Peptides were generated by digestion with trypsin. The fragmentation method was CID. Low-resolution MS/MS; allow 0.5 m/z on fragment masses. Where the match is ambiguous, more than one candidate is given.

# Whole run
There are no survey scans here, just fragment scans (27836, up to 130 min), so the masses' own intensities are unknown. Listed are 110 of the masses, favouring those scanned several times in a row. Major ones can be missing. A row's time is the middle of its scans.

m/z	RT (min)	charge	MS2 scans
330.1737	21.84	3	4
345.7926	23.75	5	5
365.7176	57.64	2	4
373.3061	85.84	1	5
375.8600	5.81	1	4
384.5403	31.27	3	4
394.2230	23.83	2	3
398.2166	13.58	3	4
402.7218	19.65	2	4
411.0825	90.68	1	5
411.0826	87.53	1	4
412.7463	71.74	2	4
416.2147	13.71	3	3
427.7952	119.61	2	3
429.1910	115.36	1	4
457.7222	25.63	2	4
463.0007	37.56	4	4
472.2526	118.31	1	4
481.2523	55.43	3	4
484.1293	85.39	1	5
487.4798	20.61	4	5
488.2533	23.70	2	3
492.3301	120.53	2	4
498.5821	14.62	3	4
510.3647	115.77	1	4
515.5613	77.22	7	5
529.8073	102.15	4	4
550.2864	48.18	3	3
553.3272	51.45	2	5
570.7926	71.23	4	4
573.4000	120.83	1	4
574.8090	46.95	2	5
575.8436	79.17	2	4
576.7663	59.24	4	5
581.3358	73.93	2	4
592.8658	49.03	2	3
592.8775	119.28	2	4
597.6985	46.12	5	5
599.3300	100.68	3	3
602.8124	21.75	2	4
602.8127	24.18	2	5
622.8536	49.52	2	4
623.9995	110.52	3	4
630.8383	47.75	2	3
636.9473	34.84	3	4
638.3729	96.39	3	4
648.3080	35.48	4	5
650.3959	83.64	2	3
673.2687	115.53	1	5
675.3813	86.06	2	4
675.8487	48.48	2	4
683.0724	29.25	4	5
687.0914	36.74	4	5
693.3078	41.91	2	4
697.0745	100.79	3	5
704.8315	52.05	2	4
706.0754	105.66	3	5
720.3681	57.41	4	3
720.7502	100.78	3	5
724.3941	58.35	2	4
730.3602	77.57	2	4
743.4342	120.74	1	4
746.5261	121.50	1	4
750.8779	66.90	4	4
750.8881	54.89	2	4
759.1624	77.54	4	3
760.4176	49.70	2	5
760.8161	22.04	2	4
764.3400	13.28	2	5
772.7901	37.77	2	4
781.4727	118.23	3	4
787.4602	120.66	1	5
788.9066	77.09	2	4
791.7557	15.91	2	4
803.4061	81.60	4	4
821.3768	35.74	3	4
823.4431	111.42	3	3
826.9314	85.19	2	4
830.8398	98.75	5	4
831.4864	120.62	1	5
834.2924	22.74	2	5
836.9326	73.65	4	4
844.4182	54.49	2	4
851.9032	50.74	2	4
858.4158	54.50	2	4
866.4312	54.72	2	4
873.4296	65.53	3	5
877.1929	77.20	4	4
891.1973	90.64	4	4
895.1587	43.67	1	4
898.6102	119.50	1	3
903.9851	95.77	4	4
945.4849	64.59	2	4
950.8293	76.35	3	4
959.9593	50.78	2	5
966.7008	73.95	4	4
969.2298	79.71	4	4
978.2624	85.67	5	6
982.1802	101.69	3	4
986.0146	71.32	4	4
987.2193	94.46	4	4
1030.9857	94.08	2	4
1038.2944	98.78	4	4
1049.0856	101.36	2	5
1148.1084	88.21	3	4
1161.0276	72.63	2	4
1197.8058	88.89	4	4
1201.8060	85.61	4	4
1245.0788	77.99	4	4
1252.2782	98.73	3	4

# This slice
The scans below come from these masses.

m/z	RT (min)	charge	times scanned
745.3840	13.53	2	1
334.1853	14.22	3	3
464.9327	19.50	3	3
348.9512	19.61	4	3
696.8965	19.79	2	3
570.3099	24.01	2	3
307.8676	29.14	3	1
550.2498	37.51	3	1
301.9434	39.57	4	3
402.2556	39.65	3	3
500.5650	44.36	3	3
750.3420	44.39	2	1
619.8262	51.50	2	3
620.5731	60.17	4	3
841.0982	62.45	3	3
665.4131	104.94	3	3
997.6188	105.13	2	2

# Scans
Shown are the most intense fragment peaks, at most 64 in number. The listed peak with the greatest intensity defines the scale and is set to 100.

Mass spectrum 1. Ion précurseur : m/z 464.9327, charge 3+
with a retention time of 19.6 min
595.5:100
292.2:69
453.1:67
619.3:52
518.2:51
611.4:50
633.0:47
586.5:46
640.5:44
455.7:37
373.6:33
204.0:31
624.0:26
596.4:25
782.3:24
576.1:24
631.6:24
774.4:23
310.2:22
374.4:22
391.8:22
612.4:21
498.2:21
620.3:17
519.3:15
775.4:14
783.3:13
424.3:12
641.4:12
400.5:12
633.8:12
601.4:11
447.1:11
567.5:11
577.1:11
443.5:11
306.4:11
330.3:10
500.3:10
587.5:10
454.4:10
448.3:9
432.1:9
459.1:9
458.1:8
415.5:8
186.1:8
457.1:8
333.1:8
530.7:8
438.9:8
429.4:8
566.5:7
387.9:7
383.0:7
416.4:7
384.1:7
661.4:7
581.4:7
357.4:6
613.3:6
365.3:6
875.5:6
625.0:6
Interpreted peaks: 204.0 y2+ +GK; 333.1 y3+ +E; 518.2 y5+ +GK; 619.3 y6+ +T; 310.2 y6++; 782.3 y7+ +Y; 391.8 y7++; 576.1 y10++ +RVI; 640.5 y11++ +E; 498.2 b4+; 611.4 b5+ +I; 306.4 b5++; 774.4 b6+ +Y; 387.9 b6++; 875.5 b7+ +T; 530.7 b9++ +GK; 595.5 b10++ +E; 624.0 b11++ +G; 186.1 y2-H2O+; 586.5 b10-H2O++; 459.1 parent-H2O+++; 519.3 y5+ isotope; 612.4 b5+ isotope; 620.3 y6+ isotope; 775.4 b6+ isotope; 783.3 y7+ isotope
First choice: IERVIYTGKEGK
Match confidence: 0.99

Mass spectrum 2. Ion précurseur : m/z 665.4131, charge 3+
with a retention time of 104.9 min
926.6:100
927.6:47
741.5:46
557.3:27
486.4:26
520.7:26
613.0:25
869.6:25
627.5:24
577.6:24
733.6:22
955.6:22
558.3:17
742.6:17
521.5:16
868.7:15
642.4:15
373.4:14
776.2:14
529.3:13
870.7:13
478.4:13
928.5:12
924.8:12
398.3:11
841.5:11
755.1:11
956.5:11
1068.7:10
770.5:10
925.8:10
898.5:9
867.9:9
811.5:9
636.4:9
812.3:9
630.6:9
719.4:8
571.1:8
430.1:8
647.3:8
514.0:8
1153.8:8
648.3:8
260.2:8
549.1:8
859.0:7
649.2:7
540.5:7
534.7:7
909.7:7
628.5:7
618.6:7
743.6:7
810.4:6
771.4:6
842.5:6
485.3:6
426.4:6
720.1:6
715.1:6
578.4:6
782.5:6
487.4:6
Interpreted peaks: 373.4 y3+ +LLK; 486.4 y4+ +L; 557.3 y5+ +A; 741.5 y7+ +AL; 869.6 y8+ +Q; 926.6 y9+ +G; 520.7 y10++ +I; 549.1 y11++ +G; 1153.8 y12+ +G; 577.6 y12++; 613.0 y13++ +A; 733.6 y16++ +LGA; 430.1 b4+; 529.3 b5+ +V; 642.4 b6+ +L; 770.5 b8+ +GA; 841.5 b9+ +A; 898.5 b10+ +G; 955.6 b11+ +G; 478.4 b11++; 1068.7 b12+ +I; 534.7 b12++; 627.5 b14++ +GQ; 719.4 b16++ +AL; 755.1 b17++ +A; 811.5 b18++ +L; 924.8 b20++ +LL; 909.7 y9-NH3+; 867.9 b19++ or y19++; 487.4 y4+ isotope; 742.6 y7+ isotope; 771.4 b8+ isotope; 842.5 b9+ isotope; 870.7 y8+ isotope; 927.6 y9+ isotope; 956.5 b11+ isotope
First choice: MKVAVLGAAGGIGQALALLLK
Match confidence: 0.99

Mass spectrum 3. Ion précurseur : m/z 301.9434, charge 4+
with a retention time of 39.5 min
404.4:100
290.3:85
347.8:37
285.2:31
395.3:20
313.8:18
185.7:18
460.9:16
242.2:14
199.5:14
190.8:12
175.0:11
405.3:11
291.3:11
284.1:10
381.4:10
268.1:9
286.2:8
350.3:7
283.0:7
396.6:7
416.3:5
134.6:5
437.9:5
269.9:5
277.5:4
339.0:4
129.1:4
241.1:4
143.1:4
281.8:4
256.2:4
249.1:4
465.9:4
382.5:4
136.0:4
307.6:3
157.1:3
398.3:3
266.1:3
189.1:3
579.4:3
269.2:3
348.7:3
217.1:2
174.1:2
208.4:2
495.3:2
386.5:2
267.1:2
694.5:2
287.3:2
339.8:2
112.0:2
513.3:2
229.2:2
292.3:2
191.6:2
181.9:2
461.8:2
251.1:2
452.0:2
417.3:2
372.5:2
Interpreted peaks: 175.0 y1+ +R; 416.3 y3+ +LK; 579.4 y4+ +Y; 290.3 y4++; 694.5 y5+ +D; 347.8 y5++; 404.4 y6++ +L; 460.9 y7++ +L; 285.2 b2+ +RK; 199.5 b3++ +L; 313.8 b5++ +LD; 268.1 b2-NH3+; 129.1 a1+; 395.3 b6++ or y6-H2O++; 136.0 Y immonium; 417.3 y3+ isotope
First choice: RKLLDYLKR
Match confidence: 0.99

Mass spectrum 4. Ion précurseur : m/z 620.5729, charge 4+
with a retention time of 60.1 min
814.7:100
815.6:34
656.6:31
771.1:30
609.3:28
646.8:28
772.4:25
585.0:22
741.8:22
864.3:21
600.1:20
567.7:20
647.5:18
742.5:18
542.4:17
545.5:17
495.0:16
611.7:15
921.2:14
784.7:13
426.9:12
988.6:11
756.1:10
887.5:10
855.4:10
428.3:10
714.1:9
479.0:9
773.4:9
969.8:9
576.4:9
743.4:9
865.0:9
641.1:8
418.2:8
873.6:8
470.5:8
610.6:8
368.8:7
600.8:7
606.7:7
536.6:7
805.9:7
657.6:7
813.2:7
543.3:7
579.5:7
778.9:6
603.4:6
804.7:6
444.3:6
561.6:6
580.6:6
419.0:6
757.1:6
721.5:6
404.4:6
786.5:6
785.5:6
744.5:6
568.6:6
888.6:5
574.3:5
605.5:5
Interpreted peaks: 579.5 y5+; 742.5 y6+ +Y; 855.4 y7+ +L; 600.1 y10++ +SQK; 656.6 y11++ +L; 714.1 y12++ +D; 771.1 y13++ +N; 814.7 y14++ +S; 864.3 y15++ +V; 921.2 y16++ +N; 969.8 y17++ +P; 646.8 y17+++; 784.7 y21+++; 542.4 b5+; 426.9 b8++ +PNV; 585.0 b11++ +SND; 428.3 y7++ or b12+++; 543.3 b5+ isotope; 743.4 y6+ isotope
First choice: KKPGMPNVSNDLSQKLYATMEK
Match confidence: 0.99

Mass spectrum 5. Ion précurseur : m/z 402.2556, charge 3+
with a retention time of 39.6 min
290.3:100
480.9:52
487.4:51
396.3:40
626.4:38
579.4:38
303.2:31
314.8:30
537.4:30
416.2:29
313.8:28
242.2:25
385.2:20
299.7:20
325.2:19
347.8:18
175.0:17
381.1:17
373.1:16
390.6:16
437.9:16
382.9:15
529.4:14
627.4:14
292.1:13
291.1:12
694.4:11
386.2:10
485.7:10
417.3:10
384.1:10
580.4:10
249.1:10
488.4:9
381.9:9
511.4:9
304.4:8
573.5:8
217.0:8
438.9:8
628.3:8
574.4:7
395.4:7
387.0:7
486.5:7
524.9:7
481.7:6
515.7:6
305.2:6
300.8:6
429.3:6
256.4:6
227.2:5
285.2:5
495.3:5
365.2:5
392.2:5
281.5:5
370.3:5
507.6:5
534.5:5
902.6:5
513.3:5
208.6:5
The same neutral mass as scan 3, in a different charge state and at about the same time. Recurring here: that scan's b5++, y1+, y3+, y4+, y4++, y5+ and y5++.
Interpreted peaks: 175.0 y1+ +R; 303.2 y2+ +K; 416.2 y3+ +L; 208.6 y3++; 579.4 y4+ +Y; 290.3 y4++; 694.4 y5+ +D; 347.8 y5++; 524.9 y8++ +KLL; 511.4 b4+; 256.4 b4++; 626.4 b5+ +D; 313.8 b5++; 902.6 b7+ +YL; 370.3 a3+; 396.3 parent-H2O+++; 417.3 y3+ isotope; 580.4 y4+ isotope; 627.4 b5+ isotope
First choice: RKLLDYLKR
Match confidence: 0.99

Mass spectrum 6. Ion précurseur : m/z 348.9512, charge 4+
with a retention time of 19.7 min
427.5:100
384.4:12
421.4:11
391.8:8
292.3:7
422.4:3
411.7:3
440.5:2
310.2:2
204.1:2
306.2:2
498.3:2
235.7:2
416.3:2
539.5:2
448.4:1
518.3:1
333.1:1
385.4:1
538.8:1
Interpreted peaks: 391.8 y7++; 384.4 y10+++ +RVI; 427.5 y11+++ +E; 421.4 y11-H2O+++
First choice: IERVIYTGKEGK
Match confidence: 0.99

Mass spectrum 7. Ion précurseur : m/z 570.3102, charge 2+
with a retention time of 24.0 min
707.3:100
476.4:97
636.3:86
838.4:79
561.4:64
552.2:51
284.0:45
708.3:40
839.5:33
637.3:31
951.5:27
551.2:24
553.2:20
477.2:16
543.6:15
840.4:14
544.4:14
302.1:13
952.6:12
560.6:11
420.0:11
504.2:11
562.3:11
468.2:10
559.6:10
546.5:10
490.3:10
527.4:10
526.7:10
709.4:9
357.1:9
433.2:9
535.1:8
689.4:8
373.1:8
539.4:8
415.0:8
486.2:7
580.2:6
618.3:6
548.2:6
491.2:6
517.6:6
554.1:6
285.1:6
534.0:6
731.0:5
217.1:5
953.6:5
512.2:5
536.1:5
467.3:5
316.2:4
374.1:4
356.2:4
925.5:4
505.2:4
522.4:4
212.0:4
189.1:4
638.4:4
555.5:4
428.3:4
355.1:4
Interpreted peaks: 539.4 y4+; 636.3 y5+ +P; 707.3 y6+ +A; 838.4 y7+ +M; 420.0 y7++; 951.5 y8+ +L; 476.4 y8++; 526.7 y9++ +T; 189.1 b2+ +ST; 302.1 b3+ +L; 433.2 b4+ +M; 504.2 b5+ +A; 618.3 y5-H2O+; 689.4 y6-H2O+; 284.0 b3-H2O+; 486.2 b5-H2O+; 561.4 parent-H2O++; 505.2 b5+ isotope; 637.3 y5+ isotope; 708.3 y6+ isotope; 839.5 y7+ isotope; 952.6 y8+ isotope
First choice: STLMAPTYKK
Match confidence: 0.99

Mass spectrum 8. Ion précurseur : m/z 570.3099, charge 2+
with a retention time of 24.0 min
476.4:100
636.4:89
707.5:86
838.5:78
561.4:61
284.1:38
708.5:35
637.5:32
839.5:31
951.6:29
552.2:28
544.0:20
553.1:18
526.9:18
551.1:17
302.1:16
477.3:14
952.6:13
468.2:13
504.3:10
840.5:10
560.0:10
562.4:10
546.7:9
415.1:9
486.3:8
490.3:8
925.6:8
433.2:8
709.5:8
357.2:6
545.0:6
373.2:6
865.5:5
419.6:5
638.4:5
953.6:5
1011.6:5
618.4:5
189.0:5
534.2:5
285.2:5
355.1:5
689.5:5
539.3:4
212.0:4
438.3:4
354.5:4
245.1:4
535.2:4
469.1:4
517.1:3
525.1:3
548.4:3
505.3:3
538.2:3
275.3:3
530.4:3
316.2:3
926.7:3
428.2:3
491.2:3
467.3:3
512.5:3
The same precursor as scan 7 and at about the same time. The peaks in common include scan 7's b5+, y4+, y5+, y6+, y7+, y8+, y8++ and y9++.
Interpreted peaks: 275.3 y2+ +KK; 438.3 y3+ +Y; 539.3 y4+ +T; 636.4 y5+ +P; 707.5 y6+ +A; 838.5 y7+ +M; 951.6 y8+ +L; 476.4 y8++; 526.9 y9++ +T; 189.0 b2+ +ST; 302.1 b3+ +L; 433.2 b4+ +M; 504.3 b5+ +A; 865.5 b8+ +PTY; 618.4 y5-H2O+; 689.5 y6-H2O+; 284.1 b3-H2O+; 415.1 b4-H2O+; 486.3 b5-H2O+; 561.4 parent-H2O++; 505.3 b5+ isotope; 637.5 y5+ isotope; 708.5 y6+ isotope; 839.5 y7+ isotope; 952.6 y8+ isotope
First choice: STLMAPTYKK
Match confidence: 0.99

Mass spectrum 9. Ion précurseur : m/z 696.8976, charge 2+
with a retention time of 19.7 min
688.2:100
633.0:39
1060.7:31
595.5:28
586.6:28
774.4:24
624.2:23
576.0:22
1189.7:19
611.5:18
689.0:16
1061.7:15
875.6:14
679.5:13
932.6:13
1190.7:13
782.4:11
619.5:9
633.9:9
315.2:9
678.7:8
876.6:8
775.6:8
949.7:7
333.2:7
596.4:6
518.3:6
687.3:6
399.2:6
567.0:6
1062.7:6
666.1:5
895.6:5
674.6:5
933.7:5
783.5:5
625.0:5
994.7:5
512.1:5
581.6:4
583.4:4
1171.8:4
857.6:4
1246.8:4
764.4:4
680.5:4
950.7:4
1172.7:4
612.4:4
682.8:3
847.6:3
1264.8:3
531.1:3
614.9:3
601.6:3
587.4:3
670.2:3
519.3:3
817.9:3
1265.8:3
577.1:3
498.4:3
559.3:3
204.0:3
Same neutral mass as scan 1, at another charge and at about the same time. The peaks in common include scan 1's b7+, b10++, b11++, y3+, y5+, y6+, y7+ and y10++.
Interpreted peaks: 333.2 y3+ +EGK; 518.3 y5+ +GK; 619.5 y6+ +T; 782.4 y7+ +Y; 895.6 y8+ +I; 994.7 y9+ +V; 576.0 y10++ +R; 399.2 b3+ +IER; 498.4 b4+ +V; 611.5 b5+ +I; 774.4 b6+ +Y; 875.6 b7+ +T; 932.6 b8+ +G; 1060.7 b9+ +K; 1189.7 b10+ +E; 595.5 b10++; 1246.8 b11+ +G; 624.2 b11++; 315.2 y3-H2O+; 764.4 y7-H2O+; 857.6 b7-H2O+; 1171.8 b10-H2O+; 586.6 b10-H2O++; 583.4 a5+; 847.6 a7+; 688.2 parent-H2O++; 519.3 y5+ isotope; 612.4 b5+ isotope; 775.6 b6+ isotope; 783.5 y7+ isotope; 876.6 b7+ isotope; 933.7 b8+ isotope; 1061.7 b9+ isotope; 1190.7 b10+ isotope
First choice: IERVIYTGKEGK
Match confidence: 0.99

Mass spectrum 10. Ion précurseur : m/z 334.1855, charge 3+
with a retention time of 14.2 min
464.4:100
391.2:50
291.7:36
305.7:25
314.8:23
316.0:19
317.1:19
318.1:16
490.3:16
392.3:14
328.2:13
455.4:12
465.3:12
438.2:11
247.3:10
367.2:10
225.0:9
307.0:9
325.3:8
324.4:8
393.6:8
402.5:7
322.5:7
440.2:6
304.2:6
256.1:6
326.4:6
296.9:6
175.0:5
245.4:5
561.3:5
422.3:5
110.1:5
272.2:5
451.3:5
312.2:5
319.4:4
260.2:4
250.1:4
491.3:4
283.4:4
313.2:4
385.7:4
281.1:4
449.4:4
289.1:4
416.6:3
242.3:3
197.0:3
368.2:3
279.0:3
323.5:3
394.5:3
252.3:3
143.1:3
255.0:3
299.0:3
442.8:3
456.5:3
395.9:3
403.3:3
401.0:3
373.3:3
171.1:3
Interpreted peaks: 175.0 y1+ +R; 391.2 y3+ +ES; 143.1 b2+ +AA; 256.1 b3+ +L; 305.7 b6++ +EPK; 367.2 b4-H2O+; 328.2 parent-H2O+++; 368.2 b4-H2O+ isotope; 392.3 y3+ isotope
First choice: AALEPKESR
Match confidence: 0.90

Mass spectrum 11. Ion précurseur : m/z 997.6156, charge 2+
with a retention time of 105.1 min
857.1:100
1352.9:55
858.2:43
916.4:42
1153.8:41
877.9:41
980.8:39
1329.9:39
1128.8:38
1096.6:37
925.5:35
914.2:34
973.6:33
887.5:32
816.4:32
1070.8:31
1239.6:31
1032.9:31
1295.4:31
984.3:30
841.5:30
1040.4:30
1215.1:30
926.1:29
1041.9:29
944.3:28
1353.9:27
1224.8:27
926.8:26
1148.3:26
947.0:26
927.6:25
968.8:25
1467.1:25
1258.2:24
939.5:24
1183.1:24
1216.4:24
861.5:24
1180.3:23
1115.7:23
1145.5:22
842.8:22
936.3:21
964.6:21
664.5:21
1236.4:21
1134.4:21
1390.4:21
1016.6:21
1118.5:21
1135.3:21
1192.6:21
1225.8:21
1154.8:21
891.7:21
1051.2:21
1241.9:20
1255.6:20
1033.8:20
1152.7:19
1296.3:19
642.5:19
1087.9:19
The same neutral mass as scan 2, in a different charge state and at about the same time. Recurring here: scan 2's b6+, b9+ and y12+.
Interpreted peaks: 1096.6 y11+; 1153.8 y12+ +G; 1224.8 y13+ +A; 1352.9 y15+ +GA; 642.5 b6+; 841.5 b9+ +GAA; 1154.8 y12+ isotope; 1225.8 y13+ isotope; 1353.9 y15+ isotope
First choice: MKVAVLGAAGGIGQALALLLK
Match confidence: 0.90

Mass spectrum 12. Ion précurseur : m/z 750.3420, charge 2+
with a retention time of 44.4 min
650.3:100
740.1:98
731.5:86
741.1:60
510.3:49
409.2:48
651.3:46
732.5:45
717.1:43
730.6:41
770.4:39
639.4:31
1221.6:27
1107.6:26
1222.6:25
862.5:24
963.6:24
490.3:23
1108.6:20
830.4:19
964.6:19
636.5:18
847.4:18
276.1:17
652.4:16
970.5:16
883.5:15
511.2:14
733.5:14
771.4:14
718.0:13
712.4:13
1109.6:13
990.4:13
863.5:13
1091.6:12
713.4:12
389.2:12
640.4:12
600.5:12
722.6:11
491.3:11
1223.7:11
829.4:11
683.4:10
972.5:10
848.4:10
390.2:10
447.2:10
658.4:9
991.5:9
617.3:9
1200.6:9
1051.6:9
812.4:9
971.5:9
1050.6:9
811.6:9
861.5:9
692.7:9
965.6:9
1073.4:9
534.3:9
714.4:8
Interpreted peaks: 409.2 y3+ +PHR; 510.3 y4+ +T; 639.4 y5+ +E; 770.4 y6+ +M; 883.5 y7+ +L; 970.5 y8+ +S; 1200.6 y10+ +DD; 636.5 y11++ +A; 617.3 b6+; 861.5 b8+ +LM; 990.4 b9+ +E; 1091.6 b10+ +T; 712.4 b7-H2O+; 1073.4 b10-H2O+; 511.2 y4+ isotope; 640.4 y5+ isotope; 771.4 y6+ isotope; 971.5 y8+ isotope; 991.5 b9+ isotope
First choice: DLADDSLMETPHR
Match confidence: 0.99

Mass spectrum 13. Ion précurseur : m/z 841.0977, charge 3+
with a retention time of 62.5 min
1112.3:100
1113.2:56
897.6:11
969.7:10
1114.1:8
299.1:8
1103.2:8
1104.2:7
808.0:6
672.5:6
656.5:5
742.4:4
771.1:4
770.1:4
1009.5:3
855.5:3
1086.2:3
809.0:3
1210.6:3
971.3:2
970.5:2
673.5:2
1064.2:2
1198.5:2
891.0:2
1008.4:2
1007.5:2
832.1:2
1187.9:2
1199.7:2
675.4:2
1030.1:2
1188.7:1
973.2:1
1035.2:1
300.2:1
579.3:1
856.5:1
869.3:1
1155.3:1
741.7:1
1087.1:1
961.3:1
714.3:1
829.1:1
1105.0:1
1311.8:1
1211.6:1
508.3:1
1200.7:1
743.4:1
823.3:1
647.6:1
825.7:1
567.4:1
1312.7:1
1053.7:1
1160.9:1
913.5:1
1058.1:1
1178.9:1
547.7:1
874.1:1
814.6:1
Compared with scan 4, this peptide measures about 42.01 Da heavier. Shared peaks include that scan's y6+, y7+, y11++, y13++ and y17++.
Interpreted peaks: 742.4 y6+; 855.5 y7+ +L; 1198.5 y10+ +SQK; 656.5 y11++ +L; 771.1 y13++ +ND; 969.7 y17++; 1112.3 y20++ +PGM; 299.1 b2+ +K[Acetyl]K; 1210.6 b11+; 770.1 b14++ +LSQ; 1103.2 y20-H2O++; 743.4 y6+ isotope; 856.5 y7+ isotope; 1199.7 y10+ isotope; 1211.6 b11+ isotope
First choice: K[Acetyl]KPGMPNVSNDLSQKLYATMEK
Match confidence: 0.50
Other candidates: KK[Acetyl]PGMPNVSNDLSQKLYATMEK [0.40]; [Acetyl]-KKPGMPNVSNDLSQKLYATMEK [0.05]
The peaks do not settle the modification site.

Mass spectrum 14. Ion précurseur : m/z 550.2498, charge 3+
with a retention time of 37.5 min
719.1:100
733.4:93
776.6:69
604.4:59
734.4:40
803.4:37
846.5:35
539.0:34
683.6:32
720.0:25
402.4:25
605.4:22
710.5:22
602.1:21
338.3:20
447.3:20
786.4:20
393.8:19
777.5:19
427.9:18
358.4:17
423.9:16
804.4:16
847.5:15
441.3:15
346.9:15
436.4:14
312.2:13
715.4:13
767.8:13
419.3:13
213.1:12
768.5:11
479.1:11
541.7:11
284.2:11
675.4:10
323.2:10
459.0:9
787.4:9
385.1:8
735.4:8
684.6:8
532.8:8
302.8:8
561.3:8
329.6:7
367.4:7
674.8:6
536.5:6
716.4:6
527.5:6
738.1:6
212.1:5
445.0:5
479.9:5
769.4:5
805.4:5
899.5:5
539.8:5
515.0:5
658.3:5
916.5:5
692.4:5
Interpreted peaks: 312.2 y2+ +HR; 441.3 y3+ +E; 604.4 y4+ +Y; 302.8 y4++; 733.4 y5+ +E; 367.4 y5++; 846.5 y6+ +I; 423.9 y6++; 602.1 y9++ +NNQ; 683.6 y10++ +Y; 719.1 y11++ +A; 776.6 y12++ +D; 213.1 b2+ +PD; 284.2 b3+ +A; 447.3 b4+ +Y; 561.3 b5+ +N; 675.4 b6+ +N; 338.3 b6++; 803.4 b7+ +Q; 402.4 b7++; 916.5 b8+ +I; 459.0 b8++; 738.1 b12++; 715.4 y5-H2O+; 658.3 b6-NH3+; 899.5 b8-NH3+; 419.3 a4+; 605.4 y4+ isotope; 734.4 y5+ isotope; 804.4 b7+ isotope; 847.5 y6+ isotope
First choice: PDAYNNQIEYEHR
Match confidence: 0.99

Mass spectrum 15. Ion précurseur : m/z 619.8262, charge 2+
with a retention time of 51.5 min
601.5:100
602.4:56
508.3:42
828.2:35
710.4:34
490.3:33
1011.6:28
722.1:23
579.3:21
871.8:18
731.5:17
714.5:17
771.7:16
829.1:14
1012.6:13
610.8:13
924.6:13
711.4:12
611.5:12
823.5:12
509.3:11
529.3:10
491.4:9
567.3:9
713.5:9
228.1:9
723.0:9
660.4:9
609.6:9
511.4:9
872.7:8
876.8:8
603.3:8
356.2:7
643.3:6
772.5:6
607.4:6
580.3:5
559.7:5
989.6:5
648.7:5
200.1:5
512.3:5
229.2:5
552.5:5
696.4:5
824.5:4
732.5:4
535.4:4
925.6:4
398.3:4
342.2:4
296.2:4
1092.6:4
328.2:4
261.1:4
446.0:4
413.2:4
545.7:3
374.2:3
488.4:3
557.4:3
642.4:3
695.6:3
Interpreted peaks: 508.3 y4+; 579.3 y5+ +A; 710.4 y6+ +M; 823.5 y7+ +L; 924.6 y8+ +T; 1011.6 y9+ +S; 228.1 b2+ +NL; 529.3 b5+ +STL; 660.4 b6+ +M; 731.5 b7+ +A; 1092.6 b10+ +PTY; 490.3 y4-H2O+; 398.3 b4-H2O+; 511.4 b5-H2O+; 642.4 b6-H2O+; 643.3 b6-NH3+; 714.5 b7-NH3+; 200.1 a2+; 610.8 parent-H2O++; 509.3 y4+ isotope; 580.3 y5+ isotope; 711.4 y6+ isotope; 732.5 b7+ isotope; 824.5 y7+ isotope; 925.6 y8+ isotope; 1012.6 y9+ isotope
First choice: NLSTLMAPTYK
Match confidence: 0.99

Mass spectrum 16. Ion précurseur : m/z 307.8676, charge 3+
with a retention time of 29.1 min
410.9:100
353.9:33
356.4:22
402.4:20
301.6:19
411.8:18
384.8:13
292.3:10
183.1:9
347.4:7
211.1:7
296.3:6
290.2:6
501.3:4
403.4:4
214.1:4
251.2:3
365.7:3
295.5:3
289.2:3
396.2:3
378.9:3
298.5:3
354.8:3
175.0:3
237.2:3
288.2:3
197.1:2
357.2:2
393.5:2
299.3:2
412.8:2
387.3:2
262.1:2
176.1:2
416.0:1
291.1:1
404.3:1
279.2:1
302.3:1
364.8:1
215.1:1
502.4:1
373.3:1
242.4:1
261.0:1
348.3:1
Interpreted peaks: 501.3 y4+; 356.4 y6++ +PL; 290.2 b3-H2O+; 183.1 a2+; 502.4 y4+ isotope
First choice: PIPLPTRK
Match confidence: 0.95

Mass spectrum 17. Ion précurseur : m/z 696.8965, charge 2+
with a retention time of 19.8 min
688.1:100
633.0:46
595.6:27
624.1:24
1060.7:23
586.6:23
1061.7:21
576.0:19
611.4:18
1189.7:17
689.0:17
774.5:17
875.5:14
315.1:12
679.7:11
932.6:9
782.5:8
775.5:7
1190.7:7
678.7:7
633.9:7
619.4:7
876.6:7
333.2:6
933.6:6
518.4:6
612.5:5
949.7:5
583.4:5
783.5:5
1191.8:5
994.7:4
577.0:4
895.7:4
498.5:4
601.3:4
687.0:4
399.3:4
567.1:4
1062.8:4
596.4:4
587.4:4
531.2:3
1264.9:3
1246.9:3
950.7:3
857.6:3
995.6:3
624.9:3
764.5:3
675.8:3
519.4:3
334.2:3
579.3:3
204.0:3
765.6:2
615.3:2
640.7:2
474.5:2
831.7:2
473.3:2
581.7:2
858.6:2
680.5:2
Same neutral mass as scan 1, at another charge and at about the same time. Recurring here: scan 1's b7+, b10++, b11++, y3+, y5+, y6+, y7+ and y10++.
Interpreted peaks: 333.2 y3+ +EGK; 518.4 y5+ +GK; 619.4 y6+ +T; 782.5 y7+ +Y; 994.7 y9+ +VI; 576.0 y10++ +R; 399.3 b3+ +IER; 611.4 b5+ +VI; 774.5 b6+ +Y; 875.5 b7+ +T; 932.6 b8+ +G; 1060.7 b9+ +K; 1189.7 b10+ +E; 595.6 b10++; 624.1 b11++ +G; 315.1 y3-H2O+; 601.3 y6-H2O+; 764.5 y7-H2O+; 857.6 b7-H2O+; 583.4 a5+; 688.1 parent-H2O++; 612.5 b5+ isotope; 775.5 b6+ isotope; 783.5 y7+ isotope; 876.6 b7+ isotope; 933.6 b8+ isotope; 995.6 y9+ isotope; 1190.7 b10+ isotope
First choice: IERVIYTGKEGK
Match confidence: 0.99

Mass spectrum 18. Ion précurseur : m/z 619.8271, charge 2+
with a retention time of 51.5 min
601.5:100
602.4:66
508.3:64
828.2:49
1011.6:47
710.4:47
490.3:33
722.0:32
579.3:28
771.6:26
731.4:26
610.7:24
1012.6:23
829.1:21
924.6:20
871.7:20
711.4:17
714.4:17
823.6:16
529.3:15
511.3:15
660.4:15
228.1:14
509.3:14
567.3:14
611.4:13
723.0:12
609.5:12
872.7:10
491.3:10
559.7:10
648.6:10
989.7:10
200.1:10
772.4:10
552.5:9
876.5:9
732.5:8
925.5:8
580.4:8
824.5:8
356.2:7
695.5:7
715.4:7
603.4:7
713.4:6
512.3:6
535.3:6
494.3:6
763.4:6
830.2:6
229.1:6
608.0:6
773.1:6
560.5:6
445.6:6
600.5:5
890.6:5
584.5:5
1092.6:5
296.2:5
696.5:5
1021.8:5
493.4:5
Same precursor as scan 15 and at about the same time. The peaks in common include scan 15's b7+, b10+, y4+, y5+, y6+, y7+, y8+ and y9+.
Interpreted peaks: 508.3 y4+; 579.3 y5+ +A; 710.4 y6+ +M; 823.6 y7+ +L; 924.6 y8+ +T; 1011.6 y9+ +S; 228.1 b2+ +NL; 529.3 b5+ +STL; 660.4 b6+ +M; 731.4 b7+ +A; 1092.6 b10+ +PTY; 490.3 y4-H2O+; 511.3 b5-H2O+; 713.4 b7-H2O+; 714.4 b7-NH3+; 200.1 a2+; 610.7 parent-H2O++; 509.3 y4+ isotope; 580.4 y5+ isotope; 711.4 y6+ isotope; 715.4 b7-NH3+ isotope; 732.5 b7+ isotope; 824.5 y7+ isotope; 925.5 y8+ isotope; 1012.6 y9+ isotope
First choice: NLSTLMAPTYK
Match confidence: 0.99

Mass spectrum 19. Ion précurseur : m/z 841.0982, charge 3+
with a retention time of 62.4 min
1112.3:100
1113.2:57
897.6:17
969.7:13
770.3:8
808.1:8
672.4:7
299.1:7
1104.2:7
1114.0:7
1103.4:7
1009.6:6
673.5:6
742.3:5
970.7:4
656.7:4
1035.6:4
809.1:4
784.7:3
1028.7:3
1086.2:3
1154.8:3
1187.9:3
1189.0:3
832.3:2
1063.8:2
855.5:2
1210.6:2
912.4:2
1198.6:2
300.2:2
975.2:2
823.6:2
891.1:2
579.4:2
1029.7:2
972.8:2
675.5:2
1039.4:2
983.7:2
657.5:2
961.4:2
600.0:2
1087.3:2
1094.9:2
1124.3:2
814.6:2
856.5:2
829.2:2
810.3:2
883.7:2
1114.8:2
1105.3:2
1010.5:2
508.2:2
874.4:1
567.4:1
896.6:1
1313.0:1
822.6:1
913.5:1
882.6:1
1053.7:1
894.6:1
Compared with scan 4, this peptide measures about 42.01 Da heavier. Shared peaks include scan 4's y5+, y6+, y7+, y11++ and y17++.
Interpreted peaks: 579.4 y5+; 742.3 y6+ +Y; 855.5 y7+ +L; 1198.6 y10+ +SQK; 656.7 y11++ +L; 969.7 y17++; 1063.8 y19++ +GM; 1112.3 y20++ +P; 299.1 b2+ +K[Acetyl]K; 1210.6 b11+; 770.3 b14++ +LSQ
First choice: K[Acetyl]KPGMPNVSNDLSQKLYATMEK
Match confidence: 0.65
Other candidates: KK[Acetyl]PGMPNVSNDLSQKLYATMEK [0.30]
The peaks do not settle the modification site.

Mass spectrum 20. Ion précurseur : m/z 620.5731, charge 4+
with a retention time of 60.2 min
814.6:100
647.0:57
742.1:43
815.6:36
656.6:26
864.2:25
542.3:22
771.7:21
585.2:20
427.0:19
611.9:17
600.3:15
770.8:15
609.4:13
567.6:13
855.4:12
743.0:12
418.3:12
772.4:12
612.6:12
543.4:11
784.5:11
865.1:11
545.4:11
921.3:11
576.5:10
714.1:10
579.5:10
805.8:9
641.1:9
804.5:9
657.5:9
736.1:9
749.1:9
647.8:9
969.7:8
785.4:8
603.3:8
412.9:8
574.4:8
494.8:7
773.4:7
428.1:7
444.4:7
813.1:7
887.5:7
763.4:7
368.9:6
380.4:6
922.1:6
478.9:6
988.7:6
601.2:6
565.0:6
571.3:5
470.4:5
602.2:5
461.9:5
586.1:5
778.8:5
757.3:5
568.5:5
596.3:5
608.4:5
The same precursor as scan 4 and at about the same time. The peaks in common include scan 4's y11++, y12++, y13++, y14++, y15++, y16++, y17++ and y17+++.
Interpreted peaks: 579.5 y5+; 855.4 y7+ +LY; 656.6 y11++; 714.1 y12++ +D; 770.8 y13++ +N; 814.6 y14++ +S; 864.2 y15++ +V; 921.3 y16++ +N; 969.7 y17++ +P; 647.0 y17+++; 542.3 b5+; 427.0 b8++ +PNV; 585.2 b11++ +SND; 749.1 b14++ +LSQ; 813.1 b15++ +K; 742.1 y20+++ or y6+
First choice: KKPGMPNVSNDLSQKLYATMEK
Match confidence: 0.99

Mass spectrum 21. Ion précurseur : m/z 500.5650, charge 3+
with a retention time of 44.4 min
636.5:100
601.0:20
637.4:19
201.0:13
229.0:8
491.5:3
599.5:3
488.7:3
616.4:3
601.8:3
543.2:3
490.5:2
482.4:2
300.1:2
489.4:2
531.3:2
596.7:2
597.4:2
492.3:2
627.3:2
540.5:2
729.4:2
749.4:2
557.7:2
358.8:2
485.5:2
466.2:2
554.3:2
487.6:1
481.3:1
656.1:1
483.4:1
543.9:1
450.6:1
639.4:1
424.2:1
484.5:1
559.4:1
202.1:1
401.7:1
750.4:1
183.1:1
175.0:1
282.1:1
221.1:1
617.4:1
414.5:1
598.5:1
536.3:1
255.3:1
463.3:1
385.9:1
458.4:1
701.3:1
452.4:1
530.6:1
Interpreted peaks: 543.2 y9++; 601.0 y10++ +D; 636.5 y11++ +A; 229.0 b2+ +DL; 201.0 a2+
First choice: DLADDSLMETPHR
Match confidence: 0.99

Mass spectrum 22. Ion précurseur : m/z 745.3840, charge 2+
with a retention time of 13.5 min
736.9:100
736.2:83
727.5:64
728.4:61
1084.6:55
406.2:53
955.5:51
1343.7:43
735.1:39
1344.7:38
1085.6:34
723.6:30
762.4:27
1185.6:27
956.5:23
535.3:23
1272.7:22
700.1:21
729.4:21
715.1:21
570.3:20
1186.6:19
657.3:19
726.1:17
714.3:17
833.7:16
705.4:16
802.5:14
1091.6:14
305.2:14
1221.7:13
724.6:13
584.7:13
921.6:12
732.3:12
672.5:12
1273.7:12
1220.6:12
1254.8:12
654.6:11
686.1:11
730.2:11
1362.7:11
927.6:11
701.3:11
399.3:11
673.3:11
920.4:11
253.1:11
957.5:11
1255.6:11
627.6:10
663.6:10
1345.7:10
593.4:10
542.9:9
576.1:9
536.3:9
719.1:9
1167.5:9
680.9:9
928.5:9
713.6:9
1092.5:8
Interpreted peaks: 305.2 y3+ +SAK; 406.2 y4+ +T; 535.3 y5+ +E; 705.4 y6+ +K[Acetyl]; 762.4 y7+ +G; 920.4 y9+ +SA; 1091.6 y11+ +GN; 1220.6 y12+ +E; 399.3 b3+ +LRE; 570.3 b5+ +GN; 657.3 b6+ +S; 955.5 b9+ +AGK[Acetyl]; 1084.6 b10+ +E; 542.9 b10++; 1185.6 b11+ +T; 1272.7 b12+ +S; 1343.7 b13+ +A; 672.5 b13++; 253.1 b2-NH3+; 1167.5 b11-H2O+; 736.2 parent-H2O++; 536.3 y5+ isotope; 956.5 b9+ isotope; 1085.6 b10+ isotope; 1092.5 y11+ isotope; 1186.6 b11+ isotope; 1273.7 b12+ isotope; 1344.7 b13+ isotope
First choice: LREGNSAGK[Acetyl]ETSAK
Match confidence: 0.99

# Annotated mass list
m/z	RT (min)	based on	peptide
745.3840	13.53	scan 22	LREGNSAGK[Acetyl]ETSAK
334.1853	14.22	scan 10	AALEPKESR
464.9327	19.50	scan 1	IERVIYTGKEGK
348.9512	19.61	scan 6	IERVIYTGKEGK
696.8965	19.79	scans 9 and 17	IERVIYTGKEGK
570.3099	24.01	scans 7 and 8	STLMAPTYKK
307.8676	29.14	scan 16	PIPLPTRK
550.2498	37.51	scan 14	PDAYNNQIEYEHR
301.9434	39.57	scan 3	RKLLDYLKR
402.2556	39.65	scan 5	RKLLDYLKR
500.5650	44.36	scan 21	DLADDSLMETPHR
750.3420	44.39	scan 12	DLADDSLMETPHR
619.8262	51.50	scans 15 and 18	NLSTLMAPTYK
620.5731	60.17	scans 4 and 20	KKPGMPNVSNDLSQKLYATMEK
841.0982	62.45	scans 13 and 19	K[Acetyl]KPGMPNVSNDLSQKLYATMEK (site uncertain)
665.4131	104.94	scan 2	MKVAVLGAAGGIGQALALLLK
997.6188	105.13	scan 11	MKVAVLGAAGGIGQALALLLK